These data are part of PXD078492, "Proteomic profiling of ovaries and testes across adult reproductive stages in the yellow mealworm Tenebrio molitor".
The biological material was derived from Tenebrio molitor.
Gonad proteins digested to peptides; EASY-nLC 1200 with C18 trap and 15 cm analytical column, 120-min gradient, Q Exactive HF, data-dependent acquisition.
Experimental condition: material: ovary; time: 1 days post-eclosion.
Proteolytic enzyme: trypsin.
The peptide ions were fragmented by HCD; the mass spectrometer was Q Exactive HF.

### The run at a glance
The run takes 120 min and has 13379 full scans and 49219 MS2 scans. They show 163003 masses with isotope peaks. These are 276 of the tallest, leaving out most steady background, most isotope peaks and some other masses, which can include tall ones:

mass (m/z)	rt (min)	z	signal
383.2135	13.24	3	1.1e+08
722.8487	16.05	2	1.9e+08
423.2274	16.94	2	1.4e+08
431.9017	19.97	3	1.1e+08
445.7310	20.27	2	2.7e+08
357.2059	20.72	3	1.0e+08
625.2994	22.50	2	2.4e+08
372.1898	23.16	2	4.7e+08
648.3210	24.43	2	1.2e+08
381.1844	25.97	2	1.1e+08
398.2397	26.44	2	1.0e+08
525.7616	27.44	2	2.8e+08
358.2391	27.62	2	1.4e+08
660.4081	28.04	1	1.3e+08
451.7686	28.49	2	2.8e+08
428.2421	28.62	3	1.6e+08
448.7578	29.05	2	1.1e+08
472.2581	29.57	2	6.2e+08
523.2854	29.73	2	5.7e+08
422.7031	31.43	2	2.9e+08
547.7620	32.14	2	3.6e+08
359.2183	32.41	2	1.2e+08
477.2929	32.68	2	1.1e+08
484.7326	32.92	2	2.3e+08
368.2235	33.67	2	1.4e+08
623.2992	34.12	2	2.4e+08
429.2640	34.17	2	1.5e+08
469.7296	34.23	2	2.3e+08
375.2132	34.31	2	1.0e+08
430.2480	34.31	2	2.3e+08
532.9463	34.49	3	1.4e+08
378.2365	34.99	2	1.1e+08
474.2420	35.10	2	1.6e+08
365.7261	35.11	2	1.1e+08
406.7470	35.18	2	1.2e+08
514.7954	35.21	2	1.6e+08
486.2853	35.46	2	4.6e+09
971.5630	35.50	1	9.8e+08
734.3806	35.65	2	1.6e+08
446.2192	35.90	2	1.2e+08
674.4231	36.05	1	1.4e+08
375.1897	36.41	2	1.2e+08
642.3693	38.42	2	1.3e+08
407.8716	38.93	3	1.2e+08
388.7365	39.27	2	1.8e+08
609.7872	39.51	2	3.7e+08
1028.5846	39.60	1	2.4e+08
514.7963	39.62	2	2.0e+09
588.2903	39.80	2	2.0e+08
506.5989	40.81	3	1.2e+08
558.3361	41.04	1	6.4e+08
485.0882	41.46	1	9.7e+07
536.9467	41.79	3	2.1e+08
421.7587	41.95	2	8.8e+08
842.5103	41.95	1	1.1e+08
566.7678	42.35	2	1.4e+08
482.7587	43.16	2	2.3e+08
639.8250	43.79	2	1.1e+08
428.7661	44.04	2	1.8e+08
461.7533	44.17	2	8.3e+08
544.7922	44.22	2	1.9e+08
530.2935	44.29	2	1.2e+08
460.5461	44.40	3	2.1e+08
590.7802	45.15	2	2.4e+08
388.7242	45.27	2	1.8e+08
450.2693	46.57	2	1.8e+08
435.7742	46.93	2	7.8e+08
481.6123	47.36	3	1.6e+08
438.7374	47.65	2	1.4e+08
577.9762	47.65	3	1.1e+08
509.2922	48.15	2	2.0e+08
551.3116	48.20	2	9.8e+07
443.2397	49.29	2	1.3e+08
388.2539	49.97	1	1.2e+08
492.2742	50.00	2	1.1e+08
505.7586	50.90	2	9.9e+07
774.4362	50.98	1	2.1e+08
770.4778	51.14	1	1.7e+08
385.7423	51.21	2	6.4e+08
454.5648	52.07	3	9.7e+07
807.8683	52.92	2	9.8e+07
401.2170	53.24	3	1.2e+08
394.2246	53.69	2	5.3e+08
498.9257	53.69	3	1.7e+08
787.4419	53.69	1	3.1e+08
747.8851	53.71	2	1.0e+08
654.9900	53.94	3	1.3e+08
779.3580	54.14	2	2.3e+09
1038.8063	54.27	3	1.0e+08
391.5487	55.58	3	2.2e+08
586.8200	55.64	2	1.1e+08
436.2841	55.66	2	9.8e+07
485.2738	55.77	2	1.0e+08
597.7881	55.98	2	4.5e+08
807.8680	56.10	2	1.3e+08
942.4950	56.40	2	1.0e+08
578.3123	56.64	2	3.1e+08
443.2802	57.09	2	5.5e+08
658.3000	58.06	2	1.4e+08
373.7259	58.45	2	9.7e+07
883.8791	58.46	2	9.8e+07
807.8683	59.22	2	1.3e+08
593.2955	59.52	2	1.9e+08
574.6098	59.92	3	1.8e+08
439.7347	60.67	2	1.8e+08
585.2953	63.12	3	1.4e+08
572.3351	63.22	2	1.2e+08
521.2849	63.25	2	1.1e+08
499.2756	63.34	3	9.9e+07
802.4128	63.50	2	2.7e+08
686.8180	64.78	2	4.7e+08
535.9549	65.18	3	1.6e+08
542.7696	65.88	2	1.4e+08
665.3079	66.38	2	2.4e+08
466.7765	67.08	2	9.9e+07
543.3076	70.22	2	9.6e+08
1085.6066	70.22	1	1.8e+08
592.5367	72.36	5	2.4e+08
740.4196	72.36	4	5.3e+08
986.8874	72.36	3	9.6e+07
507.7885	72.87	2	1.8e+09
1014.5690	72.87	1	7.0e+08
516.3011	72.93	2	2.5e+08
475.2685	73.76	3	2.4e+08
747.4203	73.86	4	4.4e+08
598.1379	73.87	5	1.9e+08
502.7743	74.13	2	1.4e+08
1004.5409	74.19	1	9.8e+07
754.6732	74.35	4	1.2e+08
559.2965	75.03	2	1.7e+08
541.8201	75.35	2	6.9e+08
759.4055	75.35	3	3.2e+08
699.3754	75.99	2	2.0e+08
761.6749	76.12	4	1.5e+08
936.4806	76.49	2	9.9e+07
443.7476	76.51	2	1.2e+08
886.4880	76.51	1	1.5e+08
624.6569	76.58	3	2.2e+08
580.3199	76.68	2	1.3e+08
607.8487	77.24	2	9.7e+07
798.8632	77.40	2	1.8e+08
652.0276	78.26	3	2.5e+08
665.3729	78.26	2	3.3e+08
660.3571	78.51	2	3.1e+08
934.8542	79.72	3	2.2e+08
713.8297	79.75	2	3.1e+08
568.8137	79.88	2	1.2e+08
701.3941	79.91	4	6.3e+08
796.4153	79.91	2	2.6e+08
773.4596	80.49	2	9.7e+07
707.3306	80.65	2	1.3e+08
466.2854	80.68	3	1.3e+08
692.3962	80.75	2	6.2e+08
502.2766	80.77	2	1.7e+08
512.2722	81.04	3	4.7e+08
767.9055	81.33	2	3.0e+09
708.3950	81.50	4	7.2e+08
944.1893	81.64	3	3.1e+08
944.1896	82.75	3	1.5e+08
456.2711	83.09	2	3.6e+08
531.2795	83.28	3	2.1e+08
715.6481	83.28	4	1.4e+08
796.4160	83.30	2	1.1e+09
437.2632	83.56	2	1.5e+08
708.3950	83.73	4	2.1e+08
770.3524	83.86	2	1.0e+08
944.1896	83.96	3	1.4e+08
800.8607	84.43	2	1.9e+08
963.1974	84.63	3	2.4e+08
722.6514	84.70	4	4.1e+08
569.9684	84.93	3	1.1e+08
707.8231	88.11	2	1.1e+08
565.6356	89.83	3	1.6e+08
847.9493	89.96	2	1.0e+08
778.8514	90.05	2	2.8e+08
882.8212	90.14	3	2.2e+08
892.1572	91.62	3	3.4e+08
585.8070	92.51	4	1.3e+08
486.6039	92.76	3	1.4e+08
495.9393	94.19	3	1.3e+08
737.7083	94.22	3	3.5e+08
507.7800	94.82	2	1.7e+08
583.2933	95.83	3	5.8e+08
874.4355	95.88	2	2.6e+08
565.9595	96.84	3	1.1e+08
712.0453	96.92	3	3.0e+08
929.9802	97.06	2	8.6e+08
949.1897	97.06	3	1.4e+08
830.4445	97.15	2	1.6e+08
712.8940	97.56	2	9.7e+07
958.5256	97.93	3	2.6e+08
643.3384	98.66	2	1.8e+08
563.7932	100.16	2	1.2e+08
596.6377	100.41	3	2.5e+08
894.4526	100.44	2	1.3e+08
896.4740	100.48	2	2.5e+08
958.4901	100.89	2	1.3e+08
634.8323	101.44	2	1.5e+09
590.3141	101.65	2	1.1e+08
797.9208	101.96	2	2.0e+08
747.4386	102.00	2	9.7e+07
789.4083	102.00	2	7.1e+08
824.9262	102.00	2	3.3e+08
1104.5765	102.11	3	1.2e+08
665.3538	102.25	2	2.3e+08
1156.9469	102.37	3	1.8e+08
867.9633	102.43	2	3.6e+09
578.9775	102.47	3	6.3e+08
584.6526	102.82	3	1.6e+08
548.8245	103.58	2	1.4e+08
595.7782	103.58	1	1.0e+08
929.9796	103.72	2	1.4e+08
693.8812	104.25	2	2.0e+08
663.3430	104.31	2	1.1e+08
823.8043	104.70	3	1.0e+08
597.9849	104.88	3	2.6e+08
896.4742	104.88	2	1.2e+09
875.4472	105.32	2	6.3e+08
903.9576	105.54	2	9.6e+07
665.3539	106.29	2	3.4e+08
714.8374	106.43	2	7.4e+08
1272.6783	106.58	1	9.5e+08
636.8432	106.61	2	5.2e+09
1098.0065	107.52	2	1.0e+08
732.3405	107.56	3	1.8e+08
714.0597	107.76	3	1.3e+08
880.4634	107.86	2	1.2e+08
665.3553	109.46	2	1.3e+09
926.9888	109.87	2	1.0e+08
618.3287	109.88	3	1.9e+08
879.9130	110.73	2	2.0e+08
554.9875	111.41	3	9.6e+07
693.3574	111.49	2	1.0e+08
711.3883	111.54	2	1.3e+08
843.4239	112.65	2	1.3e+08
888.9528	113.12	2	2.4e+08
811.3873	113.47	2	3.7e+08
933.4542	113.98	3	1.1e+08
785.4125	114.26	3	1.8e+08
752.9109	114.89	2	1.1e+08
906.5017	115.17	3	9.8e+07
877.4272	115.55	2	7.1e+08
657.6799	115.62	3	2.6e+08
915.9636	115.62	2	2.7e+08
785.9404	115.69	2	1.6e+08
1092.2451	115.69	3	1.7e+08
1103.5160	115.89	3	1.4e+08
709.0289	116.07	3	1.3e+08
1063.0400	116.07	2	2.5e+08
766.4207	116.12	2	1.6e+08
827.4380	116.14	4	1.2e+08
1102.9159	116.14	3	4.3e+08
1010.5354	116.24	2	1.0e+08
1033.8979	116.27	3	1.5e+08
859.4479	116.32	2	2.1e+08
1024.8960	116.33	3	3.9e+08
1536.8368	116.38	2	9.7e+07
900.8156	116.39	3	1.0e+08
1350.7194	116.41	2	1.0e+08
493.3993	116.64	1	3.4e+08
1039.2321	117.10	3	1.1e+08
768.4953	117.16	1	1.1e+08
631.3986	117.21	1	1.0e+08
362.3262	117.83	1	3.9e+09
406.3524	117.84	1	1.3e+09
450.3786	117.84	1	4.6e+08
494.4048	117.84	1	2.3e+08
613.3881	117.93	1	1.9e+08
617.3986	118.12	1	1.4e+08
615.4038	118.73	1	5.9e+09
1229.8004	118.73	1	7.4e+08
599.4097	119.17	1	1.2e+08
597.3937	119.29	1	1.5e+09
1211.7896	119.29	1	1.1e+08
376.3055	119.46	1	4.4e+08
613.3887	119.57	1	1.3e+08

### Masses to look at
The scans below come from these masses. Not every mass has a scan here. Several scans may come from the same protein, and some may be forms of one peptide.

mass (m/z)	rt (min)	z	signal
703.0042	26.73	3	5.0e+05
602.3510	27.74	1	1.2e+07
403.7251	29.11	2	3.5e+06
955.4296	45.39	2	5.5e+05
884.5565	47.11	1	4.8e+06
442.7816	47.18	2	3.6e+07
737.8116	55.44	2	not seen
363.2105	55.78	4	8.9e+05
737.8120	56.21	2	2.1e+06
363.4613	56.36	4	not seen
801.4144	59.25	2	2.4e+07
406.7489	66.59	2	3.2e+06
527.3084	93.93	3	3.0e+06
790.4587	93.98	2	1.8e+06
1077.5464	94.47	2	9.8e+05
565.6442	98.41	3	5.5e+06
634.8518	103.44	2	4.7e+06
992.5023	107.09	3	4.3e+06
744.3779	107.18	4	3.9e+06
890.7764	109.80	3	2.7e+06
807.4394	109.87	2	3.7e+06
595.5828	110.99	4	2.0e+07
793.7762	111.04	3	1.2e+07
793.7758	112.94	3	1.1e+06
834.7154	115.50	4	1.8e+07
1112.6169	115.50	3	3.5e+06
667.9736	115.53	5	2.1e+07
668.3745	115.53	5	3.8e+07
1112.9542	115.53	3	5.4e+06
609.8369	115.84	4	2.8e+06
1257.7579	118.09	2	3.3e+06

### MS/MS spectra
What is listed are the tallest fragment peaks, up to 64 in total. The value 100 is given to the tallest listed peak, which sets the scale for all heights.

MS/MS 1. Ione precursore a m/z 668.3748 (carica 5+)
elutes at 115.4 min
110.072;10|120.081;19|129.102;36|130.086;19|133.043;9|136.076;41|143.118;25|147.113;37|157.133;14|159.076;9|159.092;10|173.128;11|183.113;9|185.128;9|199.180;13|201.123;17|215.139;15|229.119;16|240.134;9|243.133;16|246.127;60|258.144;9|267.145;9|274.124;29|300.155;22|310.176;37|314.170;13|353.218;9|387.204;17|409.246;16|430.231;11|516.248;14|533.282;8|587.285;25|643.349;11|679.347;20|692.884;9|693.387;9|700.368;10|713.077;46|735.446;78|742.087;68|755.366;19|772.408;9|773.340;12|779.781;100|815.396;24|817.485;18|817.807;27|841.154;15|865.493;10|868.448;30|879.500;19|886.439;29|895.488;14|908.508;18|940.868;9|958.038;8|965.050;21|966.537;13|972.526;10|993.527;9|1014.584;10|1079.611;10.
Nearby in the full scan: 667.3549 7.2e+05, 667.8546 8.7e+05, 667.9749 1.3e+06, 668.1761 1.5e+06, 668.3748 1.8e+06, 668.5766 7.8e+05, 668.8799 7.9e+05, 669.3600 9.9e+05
Assignments:
- 129.102: y(1)-H2O
- 130.086: y(1)-NH3
- 133.043: a(1)
- 136.076: immonium Y
- 147.113: y(1)
- 157.133: int. AL-CO
- 173.128: int. LS-CO
- 183.113: int. LS-H2O
- 185.128: int. AL
- 201.123: int. LS
- 215.139: int. IE-CO
- 229.119: int. LD
- 243.133: int. IE
- 246.127: a(2)
- 274.124: b(2)
- 300.155: int. ALD
- 310.176: y(2)
- 314.170: int. IEA
- 387.204: b(3)
- 409.246: y(3)
- 516.248: b(4)
- 587.285: b(5)
- 700.368: b(6)
- 713.077: y(18)+++
- 735.446: y(12)++
- 742.087: y(19)+++
- 779.781: y(20)+++
- 815.396: b(7)
- 817.485: y(21)+++
- 841.154: y(22)+++
- 879.500: y(23)+++
- 886.439: b(8)
- 940.868: y(25)+++
Likeliest peptide: C(+57.02)LIEALDAILSPTRPTDKPLRLPLQDVYK picked at isotope +2 [confident]

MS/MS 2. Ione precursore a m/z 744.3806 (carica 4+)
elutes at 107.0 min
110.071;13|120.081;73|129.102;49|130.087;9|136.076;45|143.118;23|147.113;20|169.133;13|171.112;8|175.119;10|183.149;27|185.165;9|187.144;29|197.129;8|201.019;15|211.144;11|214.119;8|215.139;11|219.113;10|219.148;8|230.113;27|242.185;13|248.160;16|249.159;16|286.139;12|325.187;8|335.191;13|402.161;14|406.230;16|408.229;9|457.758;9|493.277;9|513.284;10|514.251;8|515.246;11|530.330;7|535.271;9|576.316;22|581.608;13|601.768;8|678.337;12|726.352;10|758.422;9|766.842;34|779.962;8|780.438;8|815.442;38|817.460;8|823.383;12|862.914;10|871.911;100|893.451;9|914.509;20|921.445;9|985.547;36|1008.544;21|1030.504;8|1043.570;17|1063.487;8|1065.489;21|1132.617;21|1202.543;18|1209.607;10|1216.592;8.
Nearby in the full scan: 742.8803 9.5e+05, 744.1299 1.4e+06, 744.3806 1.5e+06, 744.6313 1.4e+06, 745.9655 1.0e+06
Assignments:
- 110.071: immonium H
- 120.081: immonium F
- 129.102: y(1)-H2O
- 130.087: y(1)-NH3
- 136.076: immonium Y
- 143.118: int. IG-CO
- 147.113: y(1)
- 169.133: int. VP-CO
- 171.112: int. IG
- 183.149: int. PI-CO
- 197.129: int. VP
- 211.144: int. PI
- 219.113: int. AF
- 242.185: b(2)
- 248.160: y(2)
- 335.191: y(3)
- 406.230: y(4)
- 408.229: b(8)++
- 457.758: b(9)++
- 493.277: b(10)++
- 535.271: y(5)
- 576.316: b(5)
- 581.608: y(16)+++
- 678.337: int. PISGWH
- 766.842: y(14)++
- 815.442: b(8)
- 823.383: y(15)++
- 862.914: y(16)-H2O++
- 871.911: y(16)++
- 914.509: b(9)
- 921.445: y(17)++
- 985.547: b(10)
- 1030.504: y(19)++
- 1065.489: y(10)
- 1132.617: b(11)
- 1202.543: y(11)
Likeliest peptide: KIGYNPAAVAFVPISGWHGDNMLEASTK picked at isotope +1 [confident]

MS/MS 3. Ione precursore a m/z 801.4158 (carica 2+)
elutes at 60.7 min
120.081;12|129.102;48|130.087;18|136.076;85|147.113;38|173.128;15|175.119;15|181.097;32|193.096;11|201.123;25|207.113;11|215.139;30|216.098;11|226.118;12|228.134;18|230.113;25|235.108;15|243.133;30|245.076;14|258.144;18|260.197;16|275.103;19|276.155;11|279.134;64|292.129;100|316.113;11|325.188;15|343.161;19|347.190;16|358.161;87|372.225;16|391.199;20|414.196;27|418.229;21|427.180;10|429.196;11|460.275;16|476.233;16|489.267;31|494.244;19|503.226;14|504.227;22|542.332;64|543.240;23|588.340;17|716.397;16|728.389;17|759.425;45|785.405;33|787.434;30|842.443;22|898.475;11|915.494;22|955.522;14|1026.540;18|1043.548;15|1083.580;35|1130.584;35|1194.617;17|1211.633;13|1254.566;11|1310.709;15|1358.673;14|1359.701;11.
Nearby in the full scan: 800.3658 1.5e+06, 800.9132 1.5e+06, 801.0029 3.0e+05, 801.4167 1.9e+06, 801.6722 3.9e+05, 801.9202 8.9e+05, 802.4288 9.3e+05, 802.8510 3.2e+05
Assignments:
- 129.102: y(1)-H2O
- 130.087: y(1)-NH3
- 136.076: immonium Y
- 147.113: y(1)
- 201.123: y(2)-NH3
- 275.103: b(2)-NH3
- 292.129: b(2)
- 325.188: int. PQV
- 391.199: b(3)
- 414.196: int. LNGE
- 542.332: y(5)
- 728.389: y(7)
- 842.443: y(8)
- 955.522: y(9)
- 1026.540: y(10)
- 1083.580: y(11)
- 1194.617: y(12)-NH3
- 1211.633: y(12)
- 1310.709: y(13)
Likeliest peptide: YQVQGALNGEPQVAK [confident]
Apparently also in the isolation window: IEDLSQQAQVAAAEK/2 at m/z 800.91, with b(2) 243.133, y(2) 276.155, y(3) 347.190, b(3) 358.161, y(4) 418.229, y(5) 489.267, y(6) 588.340, y(7) 716.397, y(8) 787.434, y(9) 915.494, y(10) 1043.548, y(11) 1130.584

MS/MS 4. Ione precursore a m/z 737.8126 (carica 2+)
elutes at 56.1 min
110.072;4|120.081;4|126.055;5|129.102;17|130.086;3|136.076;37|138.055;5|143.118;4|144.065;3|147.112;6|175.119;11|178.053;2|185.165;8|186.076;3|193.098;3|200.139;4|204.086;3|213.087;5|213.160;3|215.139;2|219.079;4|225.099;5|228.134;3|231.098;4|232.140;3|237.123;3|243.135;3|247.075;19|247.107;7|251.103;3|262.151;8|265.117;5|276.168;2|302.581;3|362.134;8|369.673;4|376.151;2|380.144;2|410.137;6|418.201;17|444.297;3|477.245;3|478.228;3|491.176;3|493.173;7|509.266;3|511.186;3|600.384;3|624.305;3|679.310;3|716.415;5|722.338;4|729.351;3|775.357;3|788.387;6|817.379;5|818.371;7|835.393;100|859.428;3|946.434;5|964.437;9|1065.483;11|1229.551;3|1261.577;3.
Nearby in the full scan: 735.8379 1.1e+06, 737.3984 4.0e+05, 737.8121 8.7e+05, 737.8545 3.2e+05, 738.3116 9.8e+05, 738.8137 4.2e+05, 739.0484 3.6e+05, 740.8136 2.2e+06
Assignments:
- 136.076: immonium Y
- 175.119: y(1)
- 213.087: int. TE-H2O
- 219.079: a(2)
- 231.098: int. TE
- 237.123: int. YT-CO
- 247.075: b(2)
- 247.107: int. YT-H2O
- 251.103: int. YS
- 262.151: y(2)
- 265.117: int. YT
- 362.134: int. DYT-H2O
- 369.673: y(6)++
- 380.144: int. DYT
- 410.137: b(3)
- 418.201: y(7)++
- 478.228: y(4)
- 493.173: b(4)-H2O
- 511.186: b(4)
- 817.379: y(7)-H2O
- 818.371: y(7)-NH3
- 835.393: y(7)
- 946.434: y(8)-H2O
- 964.437: y(8)
- 1065.483: y(9)
Likeliest peptide: MDYTEPPYSESR [confident]

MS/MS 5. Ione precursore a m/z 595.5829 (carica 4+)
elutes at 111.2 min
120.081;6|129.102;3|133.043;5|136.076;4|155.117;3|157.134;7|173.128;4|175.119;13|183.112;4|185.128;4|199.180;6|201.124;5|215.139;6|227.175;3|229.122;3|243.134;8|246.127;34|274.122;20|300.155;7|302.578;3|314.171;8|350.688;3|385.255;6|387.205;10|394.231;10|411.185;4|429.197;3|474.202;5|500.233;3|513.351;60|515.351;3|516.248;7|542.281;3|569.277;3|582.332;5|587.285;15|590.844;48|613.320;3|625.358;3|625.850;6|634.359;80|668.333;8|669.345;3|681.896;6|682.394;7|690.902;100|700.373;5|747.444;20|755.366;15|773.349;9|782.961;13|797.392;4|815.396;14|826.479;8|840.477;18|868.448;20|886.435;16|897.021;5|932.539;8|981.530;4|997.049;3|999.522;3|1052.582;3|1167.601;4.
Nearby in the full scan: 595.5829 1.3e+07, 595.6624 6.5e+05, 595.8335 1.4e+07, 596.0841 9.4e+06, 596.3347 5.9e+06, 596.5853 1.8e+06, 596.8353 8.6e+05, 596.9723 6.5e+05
Assignments:
- 133.043: a(1)
- 157.134: int. AL-CO
- 173.128: int. LS-CO
- 175.119: y(1)
- 183.112: int. LS-H2O
- 185.128: int. AL
- 199.180: int. LI-CO
- 201.124: int. LS
- 215.139: int. IE-CO
- 227.175: int. LI
- 243.134: int. IE
- 246.127: a(2)
- 274.122: b(2)
- 300.155: int. ALD
- 314.171: int. IEA
- 385.255: y(3)
- 387.205: b(3)
- 394.231: y(10)+++
- 429.197: int. EALD
- 513.351: y(4)
- 516.248: b(4)
- 569.277: b(5)-H2O
- 582.332: y(10)-NH3++
- 587.285: b(5)
- 590.844: y(10)++
- 625.358: y(11)-H2O++
- 625.850: y(11)-NH3++
- 634.359: y(11)++
- 668.333: int. PTRPTD
- 681.896: y(12)-H2O++
- 682.394: y(12)-NH3++
- 690.902: y(12)++
- 700.373: b(6)
- 747.444: y(13)++
- 782.961: y(14)++
- 797.392: b(7)-H2O
- 815.396: b(7)
- 826.479: y(7)
- 840.477: y(15)++
- 886.435: b(8)
- 897.021: y(16)++
- 932.539: y(17)++
- 997.049: y(18)++
- 999.522: b(9)
Likeliest peptide: C(+57.02)LIEALDAILSPTRPTDKPLR [confident]

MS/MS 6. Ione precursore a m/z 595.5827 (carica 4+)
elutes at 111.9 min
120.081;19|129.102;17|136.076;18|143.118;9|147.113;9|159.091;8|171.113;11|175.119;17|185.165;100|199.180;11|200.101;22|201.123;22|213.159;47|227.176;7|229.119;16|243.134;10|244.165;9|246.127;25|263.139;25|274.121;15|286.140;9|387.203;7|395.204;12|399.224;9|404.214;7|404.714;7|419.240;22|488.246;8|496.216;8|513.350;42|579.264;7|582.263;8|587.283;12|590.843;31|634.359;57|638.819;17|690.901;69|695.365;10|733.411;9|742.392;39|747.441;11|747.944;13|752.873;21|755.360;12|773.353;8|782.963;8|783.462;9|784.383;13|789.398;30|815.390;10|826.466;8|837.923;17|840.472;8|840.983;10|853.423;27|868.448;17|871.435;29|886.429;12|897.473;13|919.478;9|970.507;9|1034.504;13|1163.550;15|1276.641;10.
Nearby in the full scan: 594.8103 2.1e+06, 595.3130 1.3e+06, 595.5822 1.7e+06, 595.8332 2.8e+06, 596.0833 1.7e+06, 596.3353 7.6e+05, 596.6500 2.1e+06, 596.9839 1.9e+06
The same precursor as scan 5. Shared peaks include scan 5's y(4), y(7), y(10)++, y(11)++, y(12)++, y(13)++, y(14)++ and y(15)++.
Assignments:
- 175.119: y(1)
- 246.127: a(2)
- 274.121: b(2)
- 286.140: int. SPT
- 387.203: b(3)
- 399.224: int. LSPT
- 513.350: y(4)
- 587.283: b(5)
- 590.843: y(10)++
- 634.359: y(11)++
- 690.901: y(12)++
- 747.441: y(13)++
- 747.944: y(13)++ 13C
- 782.963: y(14)++
- 783.462: y(14)++ 13C
- 815.390: b(7)
- 826.466: y(7)
- 840.472: y(15)++
- 886.429: b(8)
Likeliest peptide: C(+57.02)LIEALDAILSPTRPTDKPLR [confident]

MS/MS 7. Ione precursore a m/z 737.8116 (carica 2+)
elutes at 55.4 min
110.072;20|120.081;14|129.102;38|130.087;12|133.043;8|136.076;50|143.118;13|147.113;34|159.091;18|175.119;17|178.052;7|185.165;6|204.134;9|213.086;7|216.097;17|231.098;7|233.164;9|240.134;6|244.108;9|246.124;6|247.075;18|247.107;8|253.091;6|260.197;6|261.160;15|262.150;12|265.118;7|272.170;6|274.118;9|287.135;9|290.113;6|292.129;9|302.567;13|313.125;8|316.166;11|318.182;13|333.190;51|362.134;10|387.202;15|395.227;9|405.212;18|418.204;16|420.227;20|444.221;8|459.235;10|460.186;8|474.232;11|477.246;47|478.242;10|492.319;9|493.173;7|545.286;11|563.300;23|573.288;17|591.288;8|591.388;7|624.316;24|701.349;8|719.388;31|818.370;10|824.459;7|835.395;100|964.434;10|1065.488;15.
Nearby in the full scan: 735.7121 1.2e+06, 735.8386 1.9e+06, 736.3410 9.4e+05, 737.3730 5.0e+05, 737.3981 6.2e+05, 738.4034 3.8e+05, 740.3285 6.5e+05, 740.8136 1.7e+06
The same precursor as scan 4. Recurring here: that scan's b(2), y(1), y(2), y(7), y(7)++, y(8) and y(9).
Assignments:
- 136.076: immonium Y
- 175.119: y(1)
- 247.075: b(2)
- 262.150: y(2)
- 418.204: y(7)++
- 493.173: b(4)-H2O
- 818.370: y(7)-NH3
- 835.395: y(7)
- 964.434: y(8)
- 1065.488: y(9)
Likeliest peptide: MDYTEPPYSESR [confident]

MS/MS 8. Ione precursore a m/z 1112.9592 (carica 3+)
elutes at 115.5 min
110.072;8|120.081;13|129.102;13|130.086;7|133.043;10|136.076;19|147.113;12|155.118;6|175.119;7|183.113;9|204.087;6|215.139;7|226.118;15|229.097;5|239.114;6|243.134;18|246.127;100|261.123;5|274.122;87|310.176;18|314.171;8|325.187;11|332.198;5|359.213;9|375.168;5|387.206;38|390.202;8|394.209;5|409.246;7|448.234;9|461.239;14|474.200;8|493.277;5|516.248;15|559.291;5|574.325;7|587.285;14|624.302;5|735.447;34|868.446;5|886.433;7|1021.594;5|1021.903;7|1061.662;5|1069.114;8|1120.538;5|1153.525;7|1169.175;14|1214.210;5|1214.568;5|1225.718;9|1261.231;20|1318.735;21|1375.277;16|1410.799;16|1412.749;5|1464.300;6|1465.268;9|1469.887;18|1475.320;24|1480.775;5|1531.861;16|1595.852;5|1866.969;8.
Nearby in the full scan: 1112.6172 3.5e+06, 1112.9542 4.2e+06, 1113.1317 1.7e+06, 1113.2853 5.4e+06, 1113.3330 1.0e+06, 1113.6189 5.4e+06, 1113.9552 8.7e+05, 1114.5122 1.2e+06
Assignments:
- 129.102: y(1)-H2O
- 130.086: y(1)-NH3
- 133.043: a(1)
- 136.076: immonium Y
- 147.113: y(1)
- 215.139: int. IE-CO
- 243.134: int. IE
- 246.127: a(2)
- 274.122: b(2)
- 310.176: y(2)
- 314.171: int. IEA
- 359.213: a(3)
- 387.206: b(3)
- 409.246: y(3)
- 516.248: b(4)
- 559.291: a(5)
- 587.285: b(5)
- 735.447: y(12)++
- 886.433: b(8)
- 1069.114: y(18)++
- 1169.175: y(20)++
- 1225.718: y(21)++
- 1261.231: y(22)++
- 1318.735: y(23)++
- 1375.277: y(24)++
- 1410.799: y(25)++
- 1464.300: b(26)++
- 1469.887: y(12)
- 1475.320: y(26)++
- 1531.861: y(27)++
- 1866.969: b(17)
Likeliest peptide: C(+57.02)LIEALDAILSPTRPTDKPLRLPLQDVYK picked at isotope +1 [probable]

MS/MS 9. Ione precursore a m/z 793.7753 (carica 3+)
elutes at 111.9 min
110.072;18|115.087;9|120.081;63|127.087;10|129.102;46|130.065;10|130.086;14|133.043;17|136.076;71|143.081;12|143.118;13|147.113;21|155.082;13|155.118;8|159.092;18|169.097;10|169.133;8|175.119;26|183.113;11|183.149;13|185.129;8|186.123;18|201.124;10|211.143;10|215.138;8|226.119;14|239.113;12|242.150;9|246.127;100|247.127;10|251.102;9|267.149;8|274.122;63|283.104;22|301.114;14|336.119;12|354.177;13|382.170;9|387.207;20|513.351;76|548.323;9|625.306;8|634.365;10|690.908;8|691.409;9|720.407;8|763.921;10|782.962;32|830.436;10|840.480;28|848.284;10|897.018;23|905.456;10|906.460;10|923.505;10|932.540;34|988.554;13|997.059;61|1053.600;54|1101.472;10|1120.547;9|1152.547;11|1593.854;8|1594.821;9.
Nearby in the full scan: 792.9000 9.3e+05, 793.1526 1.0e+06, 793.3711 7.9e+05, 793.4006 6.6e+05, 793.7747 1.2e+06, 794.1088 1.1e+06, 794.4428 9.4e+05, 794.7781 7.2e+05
Same neutral mass as scan 5, at another charge. The peaks in common include that scan's y(4), y(11)++, y(12)++, y(14)++, y(15)++, y(16)++, y(17)++ and y(18)++.
Assignments:
- 133.043: a(1)
- 175.119: y(1)
- 183.113: int. LS-H2O
- 183.149: int. PL-CO
- 185.129: int. AL
- 201.124: int. LS
- 211.143: int. PL
- 246.127: a(2)
- 274.122: b(2)
- 387.207: b(3)
- 513.351: y(4)
- 634.365: y(11)++
- 690.908: y(12)++
- 691.409: y(12)++ 13C
- 782.962: y(14)++
- 840.480: y(15)++
- 897.018: y(16)++
- 932.540: y(17)++
- 988.554: y(18)-NH3++
- 997.059: y(18)++
- 1053.600: y(19)++
Likeliest peptide: C(+57.02)LIEALDAILSPTRPTDKPLR [confident]

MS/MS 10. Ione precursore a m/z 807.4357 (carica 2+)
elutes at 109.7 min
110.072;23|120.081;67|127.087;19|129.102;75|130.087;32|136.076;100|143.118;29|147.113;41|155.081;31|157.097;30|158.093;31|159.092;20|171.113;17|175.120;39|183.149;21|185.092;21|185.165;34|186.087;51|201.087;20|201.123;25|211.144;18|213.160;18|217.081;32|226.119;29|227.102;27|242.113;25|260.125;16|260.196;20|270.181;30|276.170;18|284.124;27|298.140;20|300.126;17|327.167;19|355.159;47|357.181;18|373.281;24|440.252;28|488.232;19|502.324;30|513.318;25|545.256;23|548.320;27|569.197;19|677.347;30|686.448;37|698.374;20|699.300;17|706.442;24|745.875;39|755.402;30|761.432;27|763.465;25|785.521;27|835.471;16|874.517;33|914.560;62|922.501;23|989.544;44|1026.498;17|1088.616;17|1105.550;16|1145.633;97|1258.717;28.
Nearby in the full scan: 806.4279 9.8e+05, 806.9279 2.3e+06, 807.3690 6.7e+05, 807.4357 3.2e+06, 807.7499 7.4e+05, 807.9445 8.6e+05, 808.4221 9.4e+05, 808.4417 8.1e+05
Assignments:
- 120.081: immonium F
- 127.087: a(2)
- 155.081: b(2)
- 158.093: y(1)-NH3
- 175.120: y(1)
- 226.119: int. PGA
- 270.181: int. IGV
- 284.124: b(3)
- 298.140: int. PEA
- 327.167: a(4)
- 355.159: b(4)
- 513.318: y(5)
- 761.432: y(7)
- 874.517: y(8)
- 989.544: y(9)
- 1088.616: y(10)
- 1145.633: y(11)
- 1258.717: y(12)
Likeliest peptide: GPEAIGVDITFPGALR picked at isotope +1 [probable]

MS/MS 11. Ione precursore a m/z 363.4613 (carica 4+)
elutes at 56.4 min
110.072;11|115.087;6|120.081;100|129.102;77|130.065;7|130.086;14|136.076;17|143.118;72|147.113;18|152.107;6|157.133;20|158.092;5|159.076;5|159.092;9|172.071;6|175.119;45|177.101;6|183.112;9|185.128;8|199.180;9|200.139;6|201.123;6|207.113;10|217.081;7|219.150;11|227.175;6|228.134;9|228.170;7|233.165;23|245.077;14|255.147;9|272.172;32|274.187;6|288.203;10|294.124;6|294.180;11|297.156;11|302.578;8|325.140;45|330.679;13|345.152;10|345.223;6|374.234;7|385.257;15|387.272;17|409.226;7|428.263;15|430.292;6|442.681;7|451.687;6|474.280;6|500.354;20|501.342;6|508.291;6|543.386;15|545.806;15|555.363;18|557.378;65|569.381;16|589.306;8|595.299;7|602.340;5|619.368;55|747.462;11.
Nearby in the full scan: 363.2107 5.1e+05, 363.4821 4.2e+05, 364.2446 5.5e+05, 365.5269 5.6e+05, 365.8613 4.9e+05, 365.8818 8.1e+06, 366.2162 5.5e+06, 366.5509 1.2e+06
Assignments:
- 110.072: immonium H
- 120.081: immonium F
- 158.092: y(1)-NH3
- 175.119: y(1)
- 219.150: a(2)
- 255.147: y(2)-NH3
- 272.172: y(2)
- 374.234: y(6)++
- 409.226: y(3)
- 545.806: y(9)++
- 602.340: y(10)++
- 619.368: y(5)
- 747.462: y(6)
Likeliest peptide: VFIDEVKPLHPR picked at isotope +1 [confident]

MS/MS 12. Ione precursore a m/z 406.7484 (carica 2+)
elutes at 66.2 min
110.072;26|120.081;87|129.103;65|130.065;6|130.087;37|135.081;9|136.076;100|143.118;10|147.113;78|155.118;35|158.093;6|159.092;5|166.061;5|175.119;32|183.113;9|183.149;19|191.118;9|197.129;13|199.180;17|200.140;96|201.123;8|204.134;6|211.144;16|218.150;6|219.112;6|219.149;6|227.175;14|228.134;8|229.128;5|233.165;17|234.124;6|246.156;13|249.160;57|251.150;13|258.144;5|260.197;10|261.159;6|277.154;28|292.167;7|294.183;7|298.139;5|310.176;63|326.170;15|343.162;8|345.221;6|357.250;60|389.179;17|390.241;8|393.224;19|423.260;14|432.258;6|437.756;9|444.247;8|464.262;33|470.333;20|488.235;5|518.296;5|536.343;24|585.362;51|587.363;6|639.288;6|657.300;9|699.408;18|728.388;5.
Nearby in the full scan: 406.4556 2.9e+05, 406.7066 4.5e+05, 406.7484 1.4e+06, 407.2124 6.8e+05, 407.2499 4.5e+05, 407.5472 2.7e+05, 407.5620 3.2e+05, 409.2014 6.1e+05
Assignments:
- 129.103: y(1)-H2O
- 130.087: y(1)-NH3
- 147.113: y(1)
- 200.140: a(2)
- 228.134: b(2)
- 260.197: y(2)
- 326.170: int. LDP
- 343.162: int. NLD
- 357.250: y(3)
- 585.362: y(5)
- 699.408: y(6)
Likeliest peptide: LNLDPLK [likely]

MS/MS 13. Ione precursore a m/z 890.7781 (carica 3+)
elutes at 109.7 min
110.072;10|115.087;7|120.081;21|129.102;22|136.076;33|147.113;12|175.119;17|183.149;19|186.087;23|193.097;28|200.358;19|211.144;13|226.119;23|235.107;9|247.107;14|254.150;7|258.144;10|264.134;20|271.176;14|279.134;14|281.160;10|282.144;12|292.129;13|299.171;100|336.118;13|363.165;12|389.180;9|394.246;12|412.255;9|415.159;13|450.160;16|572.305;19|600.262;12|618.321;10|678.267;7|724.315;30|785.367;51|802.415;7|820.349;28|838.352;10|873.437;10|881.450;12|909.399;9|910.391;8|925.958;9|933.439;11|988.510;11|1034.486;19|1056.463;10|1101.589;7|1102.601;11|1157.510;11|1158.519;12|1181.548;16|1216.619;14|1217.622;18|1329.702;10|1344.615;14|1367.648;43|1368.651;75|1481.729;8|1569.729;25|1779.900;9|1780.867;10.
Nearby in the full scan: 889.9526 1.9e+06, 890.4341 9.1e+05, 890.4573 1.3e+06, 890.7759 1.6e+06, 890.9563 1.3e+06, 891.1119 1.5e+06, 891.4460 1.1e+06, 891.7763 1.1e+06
Assignments:
- 110.072: immonium H
- 120.081: immonium F
- 136.076: immonium Y
- 175.119: y(1)
- 258.144: int. TGV
- 264.134: a(2)
- 292.129: b(2)
- 363.165: b(3)
- 389.180: int. PQY
- 600.262: y(4)
- 785.367: y(12)++
- 802.415: b(8)-H2O
- 820.349: y(6)
- 873.437: b(9)-H2O
- 925.958: y(15)++
- 933.439: y(7)
- 988.510: b(10)
- 1034.486: y(8)
- 1101.589: b(11)
- 1181.548: y(9)
- 1344.615: y(10)
- 1569.729: y(12)
Likeliest peptide: QYASLTGVAPLPQYFTLGYHQC(+57.02)R [confident]
Apparently also in the isolation window: QGLLPLTFANPSDYDK/2 at m/z 889.95, with y(1) 147.113, b(2) 186.087, b(3) 299.171, b(4) 412.255, y(6) 724.315, y(7) 838.352, y(8) 909.399, y(9) 1056.463, y(10) 1157.510, y(12) 1367.648

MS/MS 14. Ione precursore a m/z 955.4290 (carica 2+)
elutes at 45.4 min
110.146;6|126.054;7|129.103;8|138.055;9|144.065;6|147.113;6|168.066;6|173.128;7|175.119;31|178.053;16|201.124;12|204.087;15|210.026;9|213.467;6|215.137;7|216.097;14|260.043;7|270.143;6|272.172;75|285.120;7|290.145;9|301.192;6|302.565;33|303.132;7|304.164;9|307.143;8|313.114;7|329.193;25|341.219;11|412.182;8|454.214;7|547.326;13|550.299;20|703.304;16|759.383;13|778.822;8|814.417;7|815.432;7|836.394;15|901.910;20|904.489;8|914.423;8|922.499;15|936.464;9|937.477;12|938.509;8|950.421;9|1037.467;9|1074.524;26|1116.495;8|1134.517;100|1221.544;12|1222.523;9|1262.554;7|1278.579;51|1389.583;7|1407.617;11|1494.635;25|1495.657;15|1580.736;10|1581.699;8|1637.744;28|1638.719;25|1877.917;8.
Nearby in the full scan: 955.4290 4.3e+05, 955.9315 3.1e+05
Assignments:
- 173.128: a(2)
- 175.119: y(1)
- 201.124: b(2)
- 270.143: b(3)-H2O
- 285.120: int. SSQ-H2O
- 303.132: int. SSQ
- 304.164: y(2)
- 550.299: y(4)
- 836.394: y(7)
- 950.421: y(8)
- 1037.467: y(9)
- 1116.495: y(10)-H2O
- 1134.517: y(10)
- 1221.544: y(11)
- 1278.579: y(12)
- 1389.583: y(13)-H2O
- 1407.617: y(13)
- 1494.635: y(14)
Likeliest peptide: ISSQSEGSPSNGNDFVER [confident]

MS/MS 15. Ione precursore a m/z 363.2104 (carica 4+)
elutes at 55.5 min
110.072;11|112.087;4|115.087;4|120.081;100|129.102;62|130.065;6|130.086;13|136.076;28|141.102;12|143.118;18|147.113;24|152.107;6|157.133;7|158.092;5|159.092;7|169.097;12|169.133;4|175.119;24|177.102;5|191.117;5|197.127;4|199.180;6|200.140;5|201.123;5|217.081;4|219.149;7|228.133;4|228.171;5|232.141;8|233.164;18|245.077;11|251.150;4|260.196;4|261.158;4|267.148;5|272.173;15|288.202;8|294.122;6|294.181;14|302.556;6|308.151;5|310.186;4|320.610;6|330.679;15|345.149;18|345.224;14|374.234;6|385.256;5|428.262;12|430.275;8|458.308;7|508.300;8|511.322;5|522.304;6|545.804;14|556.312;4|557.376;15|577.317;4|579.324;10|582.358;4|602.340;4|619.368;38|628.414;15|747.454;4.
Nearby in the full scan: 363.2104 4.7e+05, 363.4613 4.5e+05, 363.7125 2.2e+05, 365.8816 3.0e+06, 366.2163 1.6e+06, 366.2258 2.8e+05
Assignments:
- 110.072: immonium H
- 112.087: immonium R-NH3
- 120.081: immonium F
- 158.092: y(1)-NH3
- 175.119: y(1)
- 219.149: a(2)
- 272.173: y(2)
- 310.186: y(5)++
- 374.234: y(6)++
- 545.804: y(9)++
- 602.340: y(10)++
- 619.368: y(5)
- 747.454: y(6)
Likeliest peptide: VFIDEVKPLHPR [confident]

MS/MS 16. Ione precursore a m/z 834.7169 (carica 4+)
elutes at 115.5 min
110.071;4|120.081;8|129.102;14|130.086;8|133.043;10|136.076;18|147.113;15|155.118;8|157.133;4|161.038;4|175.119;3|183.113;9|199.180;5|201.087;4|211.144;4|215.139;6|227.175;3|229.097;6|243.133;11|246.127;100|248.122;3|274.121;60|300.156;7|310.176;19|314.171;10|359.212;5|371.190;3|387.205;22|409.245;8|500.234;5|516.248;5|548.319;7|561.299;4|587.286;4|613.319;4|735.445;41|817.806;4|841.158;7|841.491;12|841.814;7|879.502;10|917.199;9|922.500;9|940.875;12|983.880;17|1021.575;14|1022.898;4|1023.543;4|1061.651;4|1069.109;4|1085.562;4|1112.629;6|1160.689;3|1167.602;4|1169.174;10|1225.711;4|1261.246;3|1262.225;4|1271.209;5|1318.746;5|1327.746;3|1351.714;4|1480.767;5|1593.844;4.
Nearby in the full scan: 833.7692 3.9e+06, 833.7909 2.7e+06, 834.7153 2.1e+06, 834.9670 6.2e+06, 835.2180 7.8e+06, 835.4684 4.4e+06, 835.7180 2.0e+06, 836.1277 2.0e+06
Against scan 9, this peptide measures about 956.53 Da heavier. Shared peaks include that scan's b(2) and b(3). Moved by the same mass, divided by the ion's charge: scan 9's y(11)++ to 1112.629 (y(19)++ here), y(12)++ to 1169.174 (y(20)++ here), y(14)++ to 1261.246 (y(22)++ here), y(15)++ to 1318.746 (y(23)++ here).
Assignments:
- 129.102: y(1)-H2O
- 130.086: y(1)-NH3
- 133.043: a(1)
- 136.076: immonium Y
- 147.113: y(1)
- 199.180: int. LI-CO
- 201.087: int. EA
- 211.144: int. PL
- 215.139: int. IE-CO
- 227.175: int. LI
- 243.133: int. IE
- 246.127: a(2)
- 274.121: b(2)
- 300.156: int. ALD
- 310.176: y(2)
- 314.171: int. IEA
- 359.212: a(3)
- 371.190: int. ALDA
- 387.205: b(3)
- 409.245: y(3)
- 516.248: b(4)
- 587.286: b(5)
- 735.445: y(12)++
- 841.158: y(22)+++
- 841.491: y(22)+++ 13C
- 879.502: y(23)+++
- 917.199: y(24)+++
- 940.875: y(25)+++
- 983.880: y(26)+++
- 1021.575: y(27)+++
- 1069.109: y(18)++
- 1112.629: y(19)++
- 1169.174: y(20)++
- 1225.711: y(21)++
- 1261.246: y(22)++
- 1318.746: y(23)++
Likeliest peptide: C(+57.02)LIEALDAILSPTRPTDKPLRLPLQDVYK [confident]

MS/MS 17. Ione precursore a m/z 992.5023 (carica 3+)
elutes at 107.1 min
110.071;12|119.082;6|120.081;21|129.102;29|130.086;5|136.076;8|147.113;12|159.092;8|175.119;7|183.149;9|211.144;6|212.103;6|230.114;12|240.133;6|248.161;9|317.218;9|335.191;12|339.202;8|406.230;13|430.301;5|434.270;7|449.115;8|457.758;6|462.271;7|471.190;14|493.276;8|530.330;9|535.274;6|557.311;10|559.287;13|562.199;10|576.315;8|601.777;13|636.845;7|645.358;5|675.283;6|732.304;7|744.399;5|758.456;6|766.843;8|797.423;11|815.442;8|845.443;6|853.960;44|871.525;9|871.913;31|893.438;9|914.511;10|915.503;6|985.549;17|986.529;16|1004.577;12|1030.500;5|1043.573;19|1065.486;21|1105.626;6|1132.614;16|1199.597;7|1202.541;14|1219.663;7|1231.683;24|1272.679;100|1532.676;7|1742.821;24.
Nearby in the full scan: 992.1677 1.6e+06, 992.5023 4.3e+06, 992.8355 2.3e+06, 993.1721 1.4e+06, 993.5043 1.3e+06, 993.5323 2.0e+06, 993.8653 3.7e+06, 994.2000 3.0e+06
Assignments:
- 110.071: immonium H
- 120.081: immonium F
- 129.102: y(1)-H2O
- 130.086: y(1)-NH3
- 136.076: immonium Y
- 147.113: y(1)
- 183.149: int. PI-CO
- 211.144: int. PI
- 212.103: int. NP
- 240.133: int. PAA
- 248.161: y(2)
- 335.191: y(3)
- 339.202: int. PAAV
- 406.230: y(4)
- 457.758: b(9)++
- 462.271: b(4)
- 493.276: b(10)++
- 535.274: y(5)
- 557.311: int. PAAVAF
- 559.287: b(5)-NH3
- 576.315: b(5)
- 601.777: y(11)++
- 744.399: b(7)
- 766.843: y(14)++
- 797.423: b(8)-H2O
- 815.442: b(8)
- 871.913: y(16)++
- 893.438: y(8)
- 914.511: b(9)
- 985.549: b(10)
- 1030.500: y(19)++
- 1065.486: y(10)
- 1132.614: b(11)
- 1199.597: y(23)++
- 1202.541: y(11)
- 1231.683: b(12)
- 1532.676: y(14)
- 1742.821: y(16)
Likeliest peptide: KIGYNPAAVAFVPISGWHGDNMLEASTK picked at isotope +2 [confident]

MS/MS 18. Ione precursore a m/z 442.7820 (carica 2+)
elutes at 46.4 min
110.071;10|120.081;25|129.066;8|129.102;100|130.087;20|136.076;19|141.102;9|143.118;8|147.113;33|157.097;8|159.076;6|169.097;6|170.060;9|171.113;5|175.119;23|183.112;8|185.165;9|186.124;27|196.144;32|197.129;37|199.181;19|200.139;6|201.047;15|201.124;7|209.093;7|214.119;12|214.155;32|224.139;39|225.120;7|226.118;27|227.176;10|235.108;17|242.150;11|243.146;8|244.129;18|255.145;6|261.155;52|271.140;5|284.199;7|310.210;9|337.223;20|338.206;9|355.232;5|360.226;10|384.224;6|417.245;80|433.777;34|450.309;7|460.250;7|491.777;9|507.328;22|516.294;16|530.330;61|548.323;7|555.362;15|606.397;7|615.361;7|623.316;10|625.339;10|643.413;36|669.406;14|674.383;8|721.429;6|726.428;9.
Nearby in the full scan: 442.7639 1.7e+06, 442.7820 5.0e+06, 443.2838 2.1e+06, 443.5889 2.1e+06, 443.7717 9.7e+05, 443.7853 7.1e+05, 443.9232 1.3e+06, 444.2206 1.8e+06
Assignments:
- 129.102: y(1)-H2O
- 130.087: y(1)-NH3
- 143.118: int. IG-CO
- 147.113: y(1)
- 157.097: int. GV
- 171.113: int. IG
- 186.124: int. VN-CO
- 199.181: int. LI-CO
- 214.119: int. VN
- 214.155: a(2)
- 224.139: b(2)-H2O
- 225.120: b(2)-NH3
- 227.176: int. LI
- 242.150: b(2)
- 243.146: y(2)-H2O
- 244.129: y(2)-NH3
- 261.155: y(2)
- 271.140: int. GVN
- 284.199: int. IIG
- 337.223: b(3)-H2O
- 338.206: b(3)-NH3
- 355.232: b(3)
- 360.226: y(3)
- 384.224: int. IGVN
- 417.245: y(4)
- 433.777: parent-H2O++
- 450.309: b(4)-H2O
- 507.328: b(5)-H2O
- 530.330: y(5)
- 606.397: b(6)-H2O
- 643.413: y(6)
- 721.429: b(7)-NH3
Likeliest peptide: QLIIGVNK [confident]

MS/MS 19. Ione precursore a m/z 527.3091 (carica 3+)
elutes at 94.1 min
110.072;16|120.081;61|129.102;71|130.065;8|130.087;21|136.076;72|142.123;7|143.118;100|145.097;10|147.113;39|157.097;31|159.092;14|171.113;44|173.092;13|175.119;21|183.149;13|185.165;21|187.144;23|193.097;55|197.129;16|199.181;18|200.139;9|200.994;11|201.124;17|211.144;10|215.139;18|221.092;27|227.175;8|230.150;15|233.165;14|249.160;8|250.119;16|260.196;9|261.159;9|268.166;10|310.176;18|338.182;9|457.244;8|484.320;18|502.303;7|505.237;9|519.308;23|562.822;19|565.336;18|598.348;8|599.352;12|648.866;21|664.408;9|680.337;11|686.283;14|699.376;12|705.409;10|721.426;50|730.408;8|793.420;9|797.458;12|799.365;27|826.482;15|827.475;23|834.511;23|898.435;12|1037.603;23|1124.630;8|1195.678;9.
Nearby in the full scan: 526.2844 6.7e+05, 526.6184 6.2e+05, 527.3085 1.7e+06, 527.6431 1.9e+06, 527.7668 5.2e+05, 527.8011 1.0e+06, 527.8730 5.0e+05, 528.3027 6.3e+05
Assignments:
- 120.081: immonium F
- 129.102: y(1)-H2O
- 130.087: y(1)-NH3
- 136.076: immonium Y
- 143.118: a(2)
- 147.113: y(1)
- 171.113: b(2)
- 310.176: y(2)
- 457.244: y(3)
- 519.308: y(8)++
- 562.822: y(9)++
- 598.348: y(10)++
- 648.866: y(11)++
- 699.376: y(5)
- 705.409: y(12)++
- 827.475: y(6)
- 1037.603: y(8)
- 1124.630: y(9)
- 1195.678: y(10)
Likeliest peptide: AVITASPIKIEFYK [confident]
Apparently also in the isolation window: GYLGVGTFLK/2 at m/z 527.80, with b(2) 221.092, y(2) 260.196, y(5) 565.336, y(6) 664.408, y(7) 721.426, y(8) 834.511

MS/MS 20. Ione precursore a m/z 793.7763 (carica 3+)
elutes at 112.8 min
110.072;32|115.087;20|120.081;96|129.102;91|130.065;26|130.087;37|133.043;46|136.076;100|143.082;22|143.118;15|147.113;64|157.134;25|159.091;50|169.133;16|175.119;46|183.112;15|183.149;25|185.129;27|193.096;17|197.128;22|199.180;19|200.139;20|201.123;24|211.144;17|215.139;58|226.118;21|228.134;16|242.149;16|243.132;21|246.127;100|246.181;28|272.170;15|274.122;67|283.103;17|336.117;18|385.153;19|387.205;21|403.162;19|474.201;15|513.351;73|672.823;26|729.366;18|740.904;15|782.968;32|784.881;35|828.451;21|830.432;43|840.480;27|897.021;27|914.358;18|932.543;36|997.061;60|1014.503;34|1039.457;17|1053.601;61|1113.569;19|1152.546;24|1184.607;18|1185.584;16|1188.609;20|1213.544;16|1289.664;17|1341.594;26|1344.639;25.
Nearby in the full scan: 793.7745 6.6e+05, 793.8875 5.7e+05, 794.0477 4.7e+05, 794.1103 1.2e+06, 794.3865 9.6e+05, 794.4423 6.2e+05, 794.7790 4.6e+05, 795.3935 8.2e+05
Same precursor as scan 9. Recurring here: that scan's y(1), y(4), y(14)++, y(15)++, y(16)++, y(17)++, y(18)++ and y(19)++.
Assignments:
- 133.043: a(1)
- 175.119: y(1)
- 246.127: a(2)
- 274.122: b(2)
- 387.205: b(3)
- 513.351: y(4)
- 782.968: y(14)++
- 840.480: y(15)++
- 897.021: y(16)++
- 932.543: y(17)++
- 997.061: y(18)++
- 1053.601: y(19)++
Likeliest peptide: C(+57.02)LIEALDAILSPTRPTDKPLR [probable]

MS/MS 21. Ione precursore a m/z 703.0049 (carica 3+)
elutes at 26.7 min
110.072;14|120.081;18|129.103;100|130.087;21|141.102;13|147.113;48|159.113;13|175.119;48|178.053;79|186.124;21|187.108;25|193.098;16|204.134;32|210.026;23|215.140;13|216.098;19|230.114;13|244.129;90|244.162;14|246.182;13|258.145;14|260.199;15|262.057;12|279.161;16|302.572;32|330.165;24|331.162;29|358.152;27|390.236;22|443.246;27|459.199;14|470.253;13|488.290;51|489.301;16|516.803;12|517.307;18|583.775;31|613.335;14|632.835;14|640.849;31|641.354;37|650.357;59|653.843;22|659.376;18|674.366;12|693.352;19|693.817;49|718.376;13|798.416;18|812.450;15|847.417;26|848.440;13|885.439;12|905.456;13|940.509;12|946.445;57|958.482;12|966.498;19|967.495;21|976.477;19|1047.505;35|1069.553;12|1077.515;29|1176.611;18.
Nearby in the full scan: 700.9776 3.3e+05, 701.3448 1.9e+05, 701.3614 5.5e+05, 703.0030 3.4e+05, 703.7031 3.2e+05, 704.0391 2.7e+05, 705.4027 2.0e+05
Assignments:
- 129.103: a(2)
- 130.087: y(1)-NH3
- 147.113: y(1)
- 186.124: y(2)-H2O
- 187.108: y(2)-NH3
- 204.134: y(2)
- 244.129: int. SVG
- 390.236: y(4)
- 489.301: y(5)
- 718.376: y(7)
- 847.417: y(8)
- 976.477: y(9)
- 1077.515: y(10)
Likeliest peptide: VGKDQSQNTATEENDVSVGK picked at isotope +1 [probable]

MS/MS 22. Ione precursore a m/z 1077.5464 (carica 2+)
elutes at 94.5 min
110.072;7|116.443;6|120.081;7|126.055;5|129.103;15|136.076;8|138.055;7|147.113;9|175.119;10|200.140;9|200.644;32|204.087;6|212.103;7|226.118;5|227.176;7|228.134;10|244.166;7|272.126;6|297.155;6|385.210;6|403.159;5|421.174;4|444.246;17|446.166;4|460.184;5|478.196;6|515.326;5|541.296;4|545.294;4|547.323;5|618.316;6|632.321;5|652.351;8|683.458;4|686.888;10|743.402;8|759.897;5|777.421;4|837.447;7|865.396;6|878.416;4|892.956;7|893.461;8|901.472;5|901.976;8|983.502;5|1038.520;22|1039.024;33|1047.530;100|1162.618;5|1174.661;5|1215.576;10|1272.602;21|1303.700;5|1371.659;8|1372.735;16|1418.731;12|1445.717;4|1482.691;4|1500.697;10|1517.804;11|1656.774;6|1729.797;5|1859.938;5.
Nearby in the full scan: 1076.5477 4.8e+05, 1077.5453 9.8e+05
Assignments:
- 129.103: y(1)-H2O
- 147.113: y(1)
- 227.176: b(2)
- 444.246: y(4)
- 545.294: y(5)
- 632.321: y(6)
- 1215.576: y(11)
- 1272.602: y(12)
- 1371.659: y(13)
- 1482.691: y(14)-H2O
- 1500.697: y(14)
- 1656.774: y(16)
Likeliest peptide: LLAEAGVEVGPEEDLSTPAEK [confident]

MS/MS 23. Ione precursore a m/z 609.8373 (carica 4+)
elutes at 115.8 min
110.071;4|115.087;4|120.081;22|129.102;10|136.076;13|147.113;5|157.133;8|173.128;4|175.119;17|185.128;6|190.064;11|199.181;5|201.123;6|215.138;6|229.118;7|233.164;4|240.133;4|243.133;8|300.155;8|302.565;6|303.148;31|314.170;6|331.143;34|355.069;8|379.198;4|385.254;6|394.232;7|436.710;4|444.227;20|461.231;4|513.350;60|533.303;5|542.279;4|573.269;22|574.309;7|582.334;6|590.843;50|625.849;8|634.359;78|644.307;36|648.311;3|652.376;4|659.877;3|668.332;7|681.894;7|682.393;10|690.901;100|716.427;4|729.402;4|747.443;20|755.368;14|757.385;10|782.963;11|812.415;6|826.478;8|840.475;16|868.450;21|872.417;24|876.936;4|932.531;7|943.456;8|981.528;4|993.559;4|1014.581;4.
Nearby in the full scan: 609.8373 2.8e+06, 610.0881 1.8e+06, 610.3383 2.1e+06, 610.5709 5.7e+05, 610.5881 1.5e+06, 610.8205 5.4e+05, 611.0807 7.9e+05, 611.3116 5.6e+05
Against scan 20, the neutral mass is about 57.01 Da heavier. The peaks in common include that scan's y(1), y(4), y(14)++, y(15)++ and y(17)++. Shifted by that mass: scan 20's b(2) to 331.143, b(3) to 444.227.
Assignments:
- 157.133: int. AL-CO
- 173.128: int. LS-CO
- 175.119: y(1)
- 185.128: int. AL
- 190.064: a(1)
- 201.123: int. LS
- 215.138: int. IE-CO
- 229.118: int. LD
- 243.133: int. IE
- 300.155: int. ALD
- 303.148: a(2)
- 314.170: int. IEA
- 331.143: b(2)
- 385.254: y(3)
- 394.232: y(10)+++
- 444.227: b(3)
- 513.350: y(4)
- 573.269: b(4)
- 582.334: y(10)-NH3++
- 590.843: y(10)++
- 625.849: y(11)-NH3++
- 634.359: y(11)++
- 644.307: b(5)
- 668.332: int. PTRPTD
- 681.894: y(12)-H2O++
- 682.393: y(12)-NH3++
- 690.901: y(12)++
- 747.443: y(13)++
- 757.385: b(6)
- 782.963: y(14)++
- 826.478: y(7)
- 840.475: y(15)++
- 872.417: b(7)
- 932.531: y(17)++
- 943.456: b(8)
Likeliest peptide: (+57.02)-C(+57.02)LIEALDAILSPTRPTDKPLR [likely]

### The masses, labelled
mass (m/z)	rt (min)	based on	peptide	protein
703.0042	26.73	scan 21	VGKDQSQNTATEENDVSVGK picked at isotope +1	Aspartate--tRNA ligase, cytoplasmic (A0A8J6HA15)
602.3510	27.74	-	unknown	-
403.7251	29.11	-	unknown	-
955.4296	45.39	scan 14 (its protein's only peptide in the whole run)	ISSQSEGSPSNGNDFVER	PX domain-containing protein (A0A8J6LBX0) (rests on one peptide)
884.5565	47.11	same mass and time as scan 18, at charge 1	QLIIGVNK	Elongation factor 1-alpha (A0A8J6HPS7)
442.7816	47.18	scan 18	QLIIGVNK	Elongation factor 1-alpha (A0A8J6HPS7)
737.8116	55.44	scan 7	MDYTEPPYSESR	Elongation factor 1-alpha (A0A8J6HPS7)
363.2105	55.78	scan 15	VFIDEVKPLHPR	Aspartate--tRNA ligase, cytoplasmic (A0A8J6HA15)
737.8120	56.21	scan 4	MDYTEPPYSESR	Elongation factor 1-alpha (A0A8J6HPS7)
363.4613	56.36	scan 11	VFIDEVKPLHPR picked at isotope +1	Aspartate--tRNA ligase, cytoplasmic (A0A8J6HA15)
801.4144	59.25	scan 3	YQVQGALNGEPQVAK	Aspartate--tRNA ligase, cytoplasmic (A0A8J6HA15)
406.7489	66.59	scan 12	LNLDPLK (uncertain)	-
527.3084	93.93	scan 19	AVITASPIKIEFYK	Aspartate--tRNA ligase, cytoplasmic (A0A8J6HA15)
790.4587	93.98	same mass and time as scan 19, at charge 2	AVITASPIKIEFYK	Aspartate--tRNA ligase, cytoplasmic (A0A8J6HA15)
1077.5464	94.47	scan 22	LLAEAGVEVGPEEDLSTPAEK	Aspartate--tRNA ligase, cytoplasmic (A0A8J6HA15)
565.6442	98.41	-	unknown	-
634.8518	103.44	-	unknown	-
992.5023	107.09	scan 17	KIGYNPAAVAFVPISGWHGDNMLEASTK picked at isotope +2	Elongation factor 1-alpha (A0A8J6HPS7)
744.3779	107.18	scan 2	KIGYNPAAVAFVPISGWHGDNMLEASTK picked at isotope +1	Elongation factor 1-alpha (A0A8J6HPS7)
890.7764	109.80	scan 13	QYASLTGVAPLPQYFTLGYHQC(+57.02)R	Aspartate--tRNA ligase, cytoplasmic (A0A8J6HA15)
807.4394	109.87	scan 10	GPEAIGVDITFPGALR picked at isotope +1	Aspartate--tRNA ligase, cytoplasmic (A0A8J6HA15)
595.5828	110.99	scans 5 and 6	C(+57.02)LIEALDAILSPTRPTDKPLR	Elongation factor 1-alpha (A0A8J6HPS7)
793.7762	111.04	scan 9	C(+57.02)LIEALDAILSPTRPTDKPLR	Elongation factor 1-alpha (A0A8J6HPS7)
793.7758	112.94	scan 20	C(+57.02)LIEALDAILSPTRPTDKPLR	Elongation factor 1-alpha (A0A8J6HPS7)
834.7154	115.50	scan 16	C(+57.02)LIEALDAILSPTRPTDKPLRLPLQDVYK	Elongation factor 1-alpha (A0A8J6HPS7)
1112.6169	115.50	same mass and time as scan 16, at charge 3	C(+57.02)LIEALDAILSPTRPTDKPLRLPLQDVYK	Elongation factor 1-alpha (A0A8J6HPS7)
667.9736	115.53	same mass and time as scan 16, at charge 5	C(+57.02)LIEALDAILSPTRPTDKPLRLPLQDVYK	Elongation factor 1-alpha (A0A8J6HPS7)
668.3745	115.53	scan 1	C(+57.02)LIEALDAILSPTRPTDKPLRLPLQDVYK picked at isotope +2	Elongation factor 1-alpha (A0A8J6HPS7)
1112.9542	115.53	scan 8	C(+57.02)LIEALDAILSPTRPTDKPLRLPLQDVYK picked at isotope +1	Elongation factor 1-alpha (A0A8J6HPS7)
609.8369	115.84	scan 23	(+57.02)-C(+57.02)LIEALDAILSPTRPTDKPLR (uncertain)	Elongation factor 1-alpha (A0A8J6HPS7), if the peptide is right
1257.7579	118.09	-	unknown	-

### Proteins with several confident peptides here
- Scans 1, 2, 4, 5, 6, 7, 8, 9, 16, 17, 18 and 20: 5 peptides of Elongation factor 1-alpha (GEV33_003475, A0A8J6HPS7). These scans cover residues 1931-1950, 1964-1991 and 2011-2039 of its 3450 residues. Scan 23 may belong here too.
- Scans 3, 10, 11, 13, 15, 19, 21 and 22: 7 peptides of Aspartate--tRNA ligase, cytoplasmic (GEV33_012849, A0A8J6HA15). These scans cover residues 415-434, 747-767, 937-963, 983-996, 1051-1066 and 1190-1212 of its 1402 residues.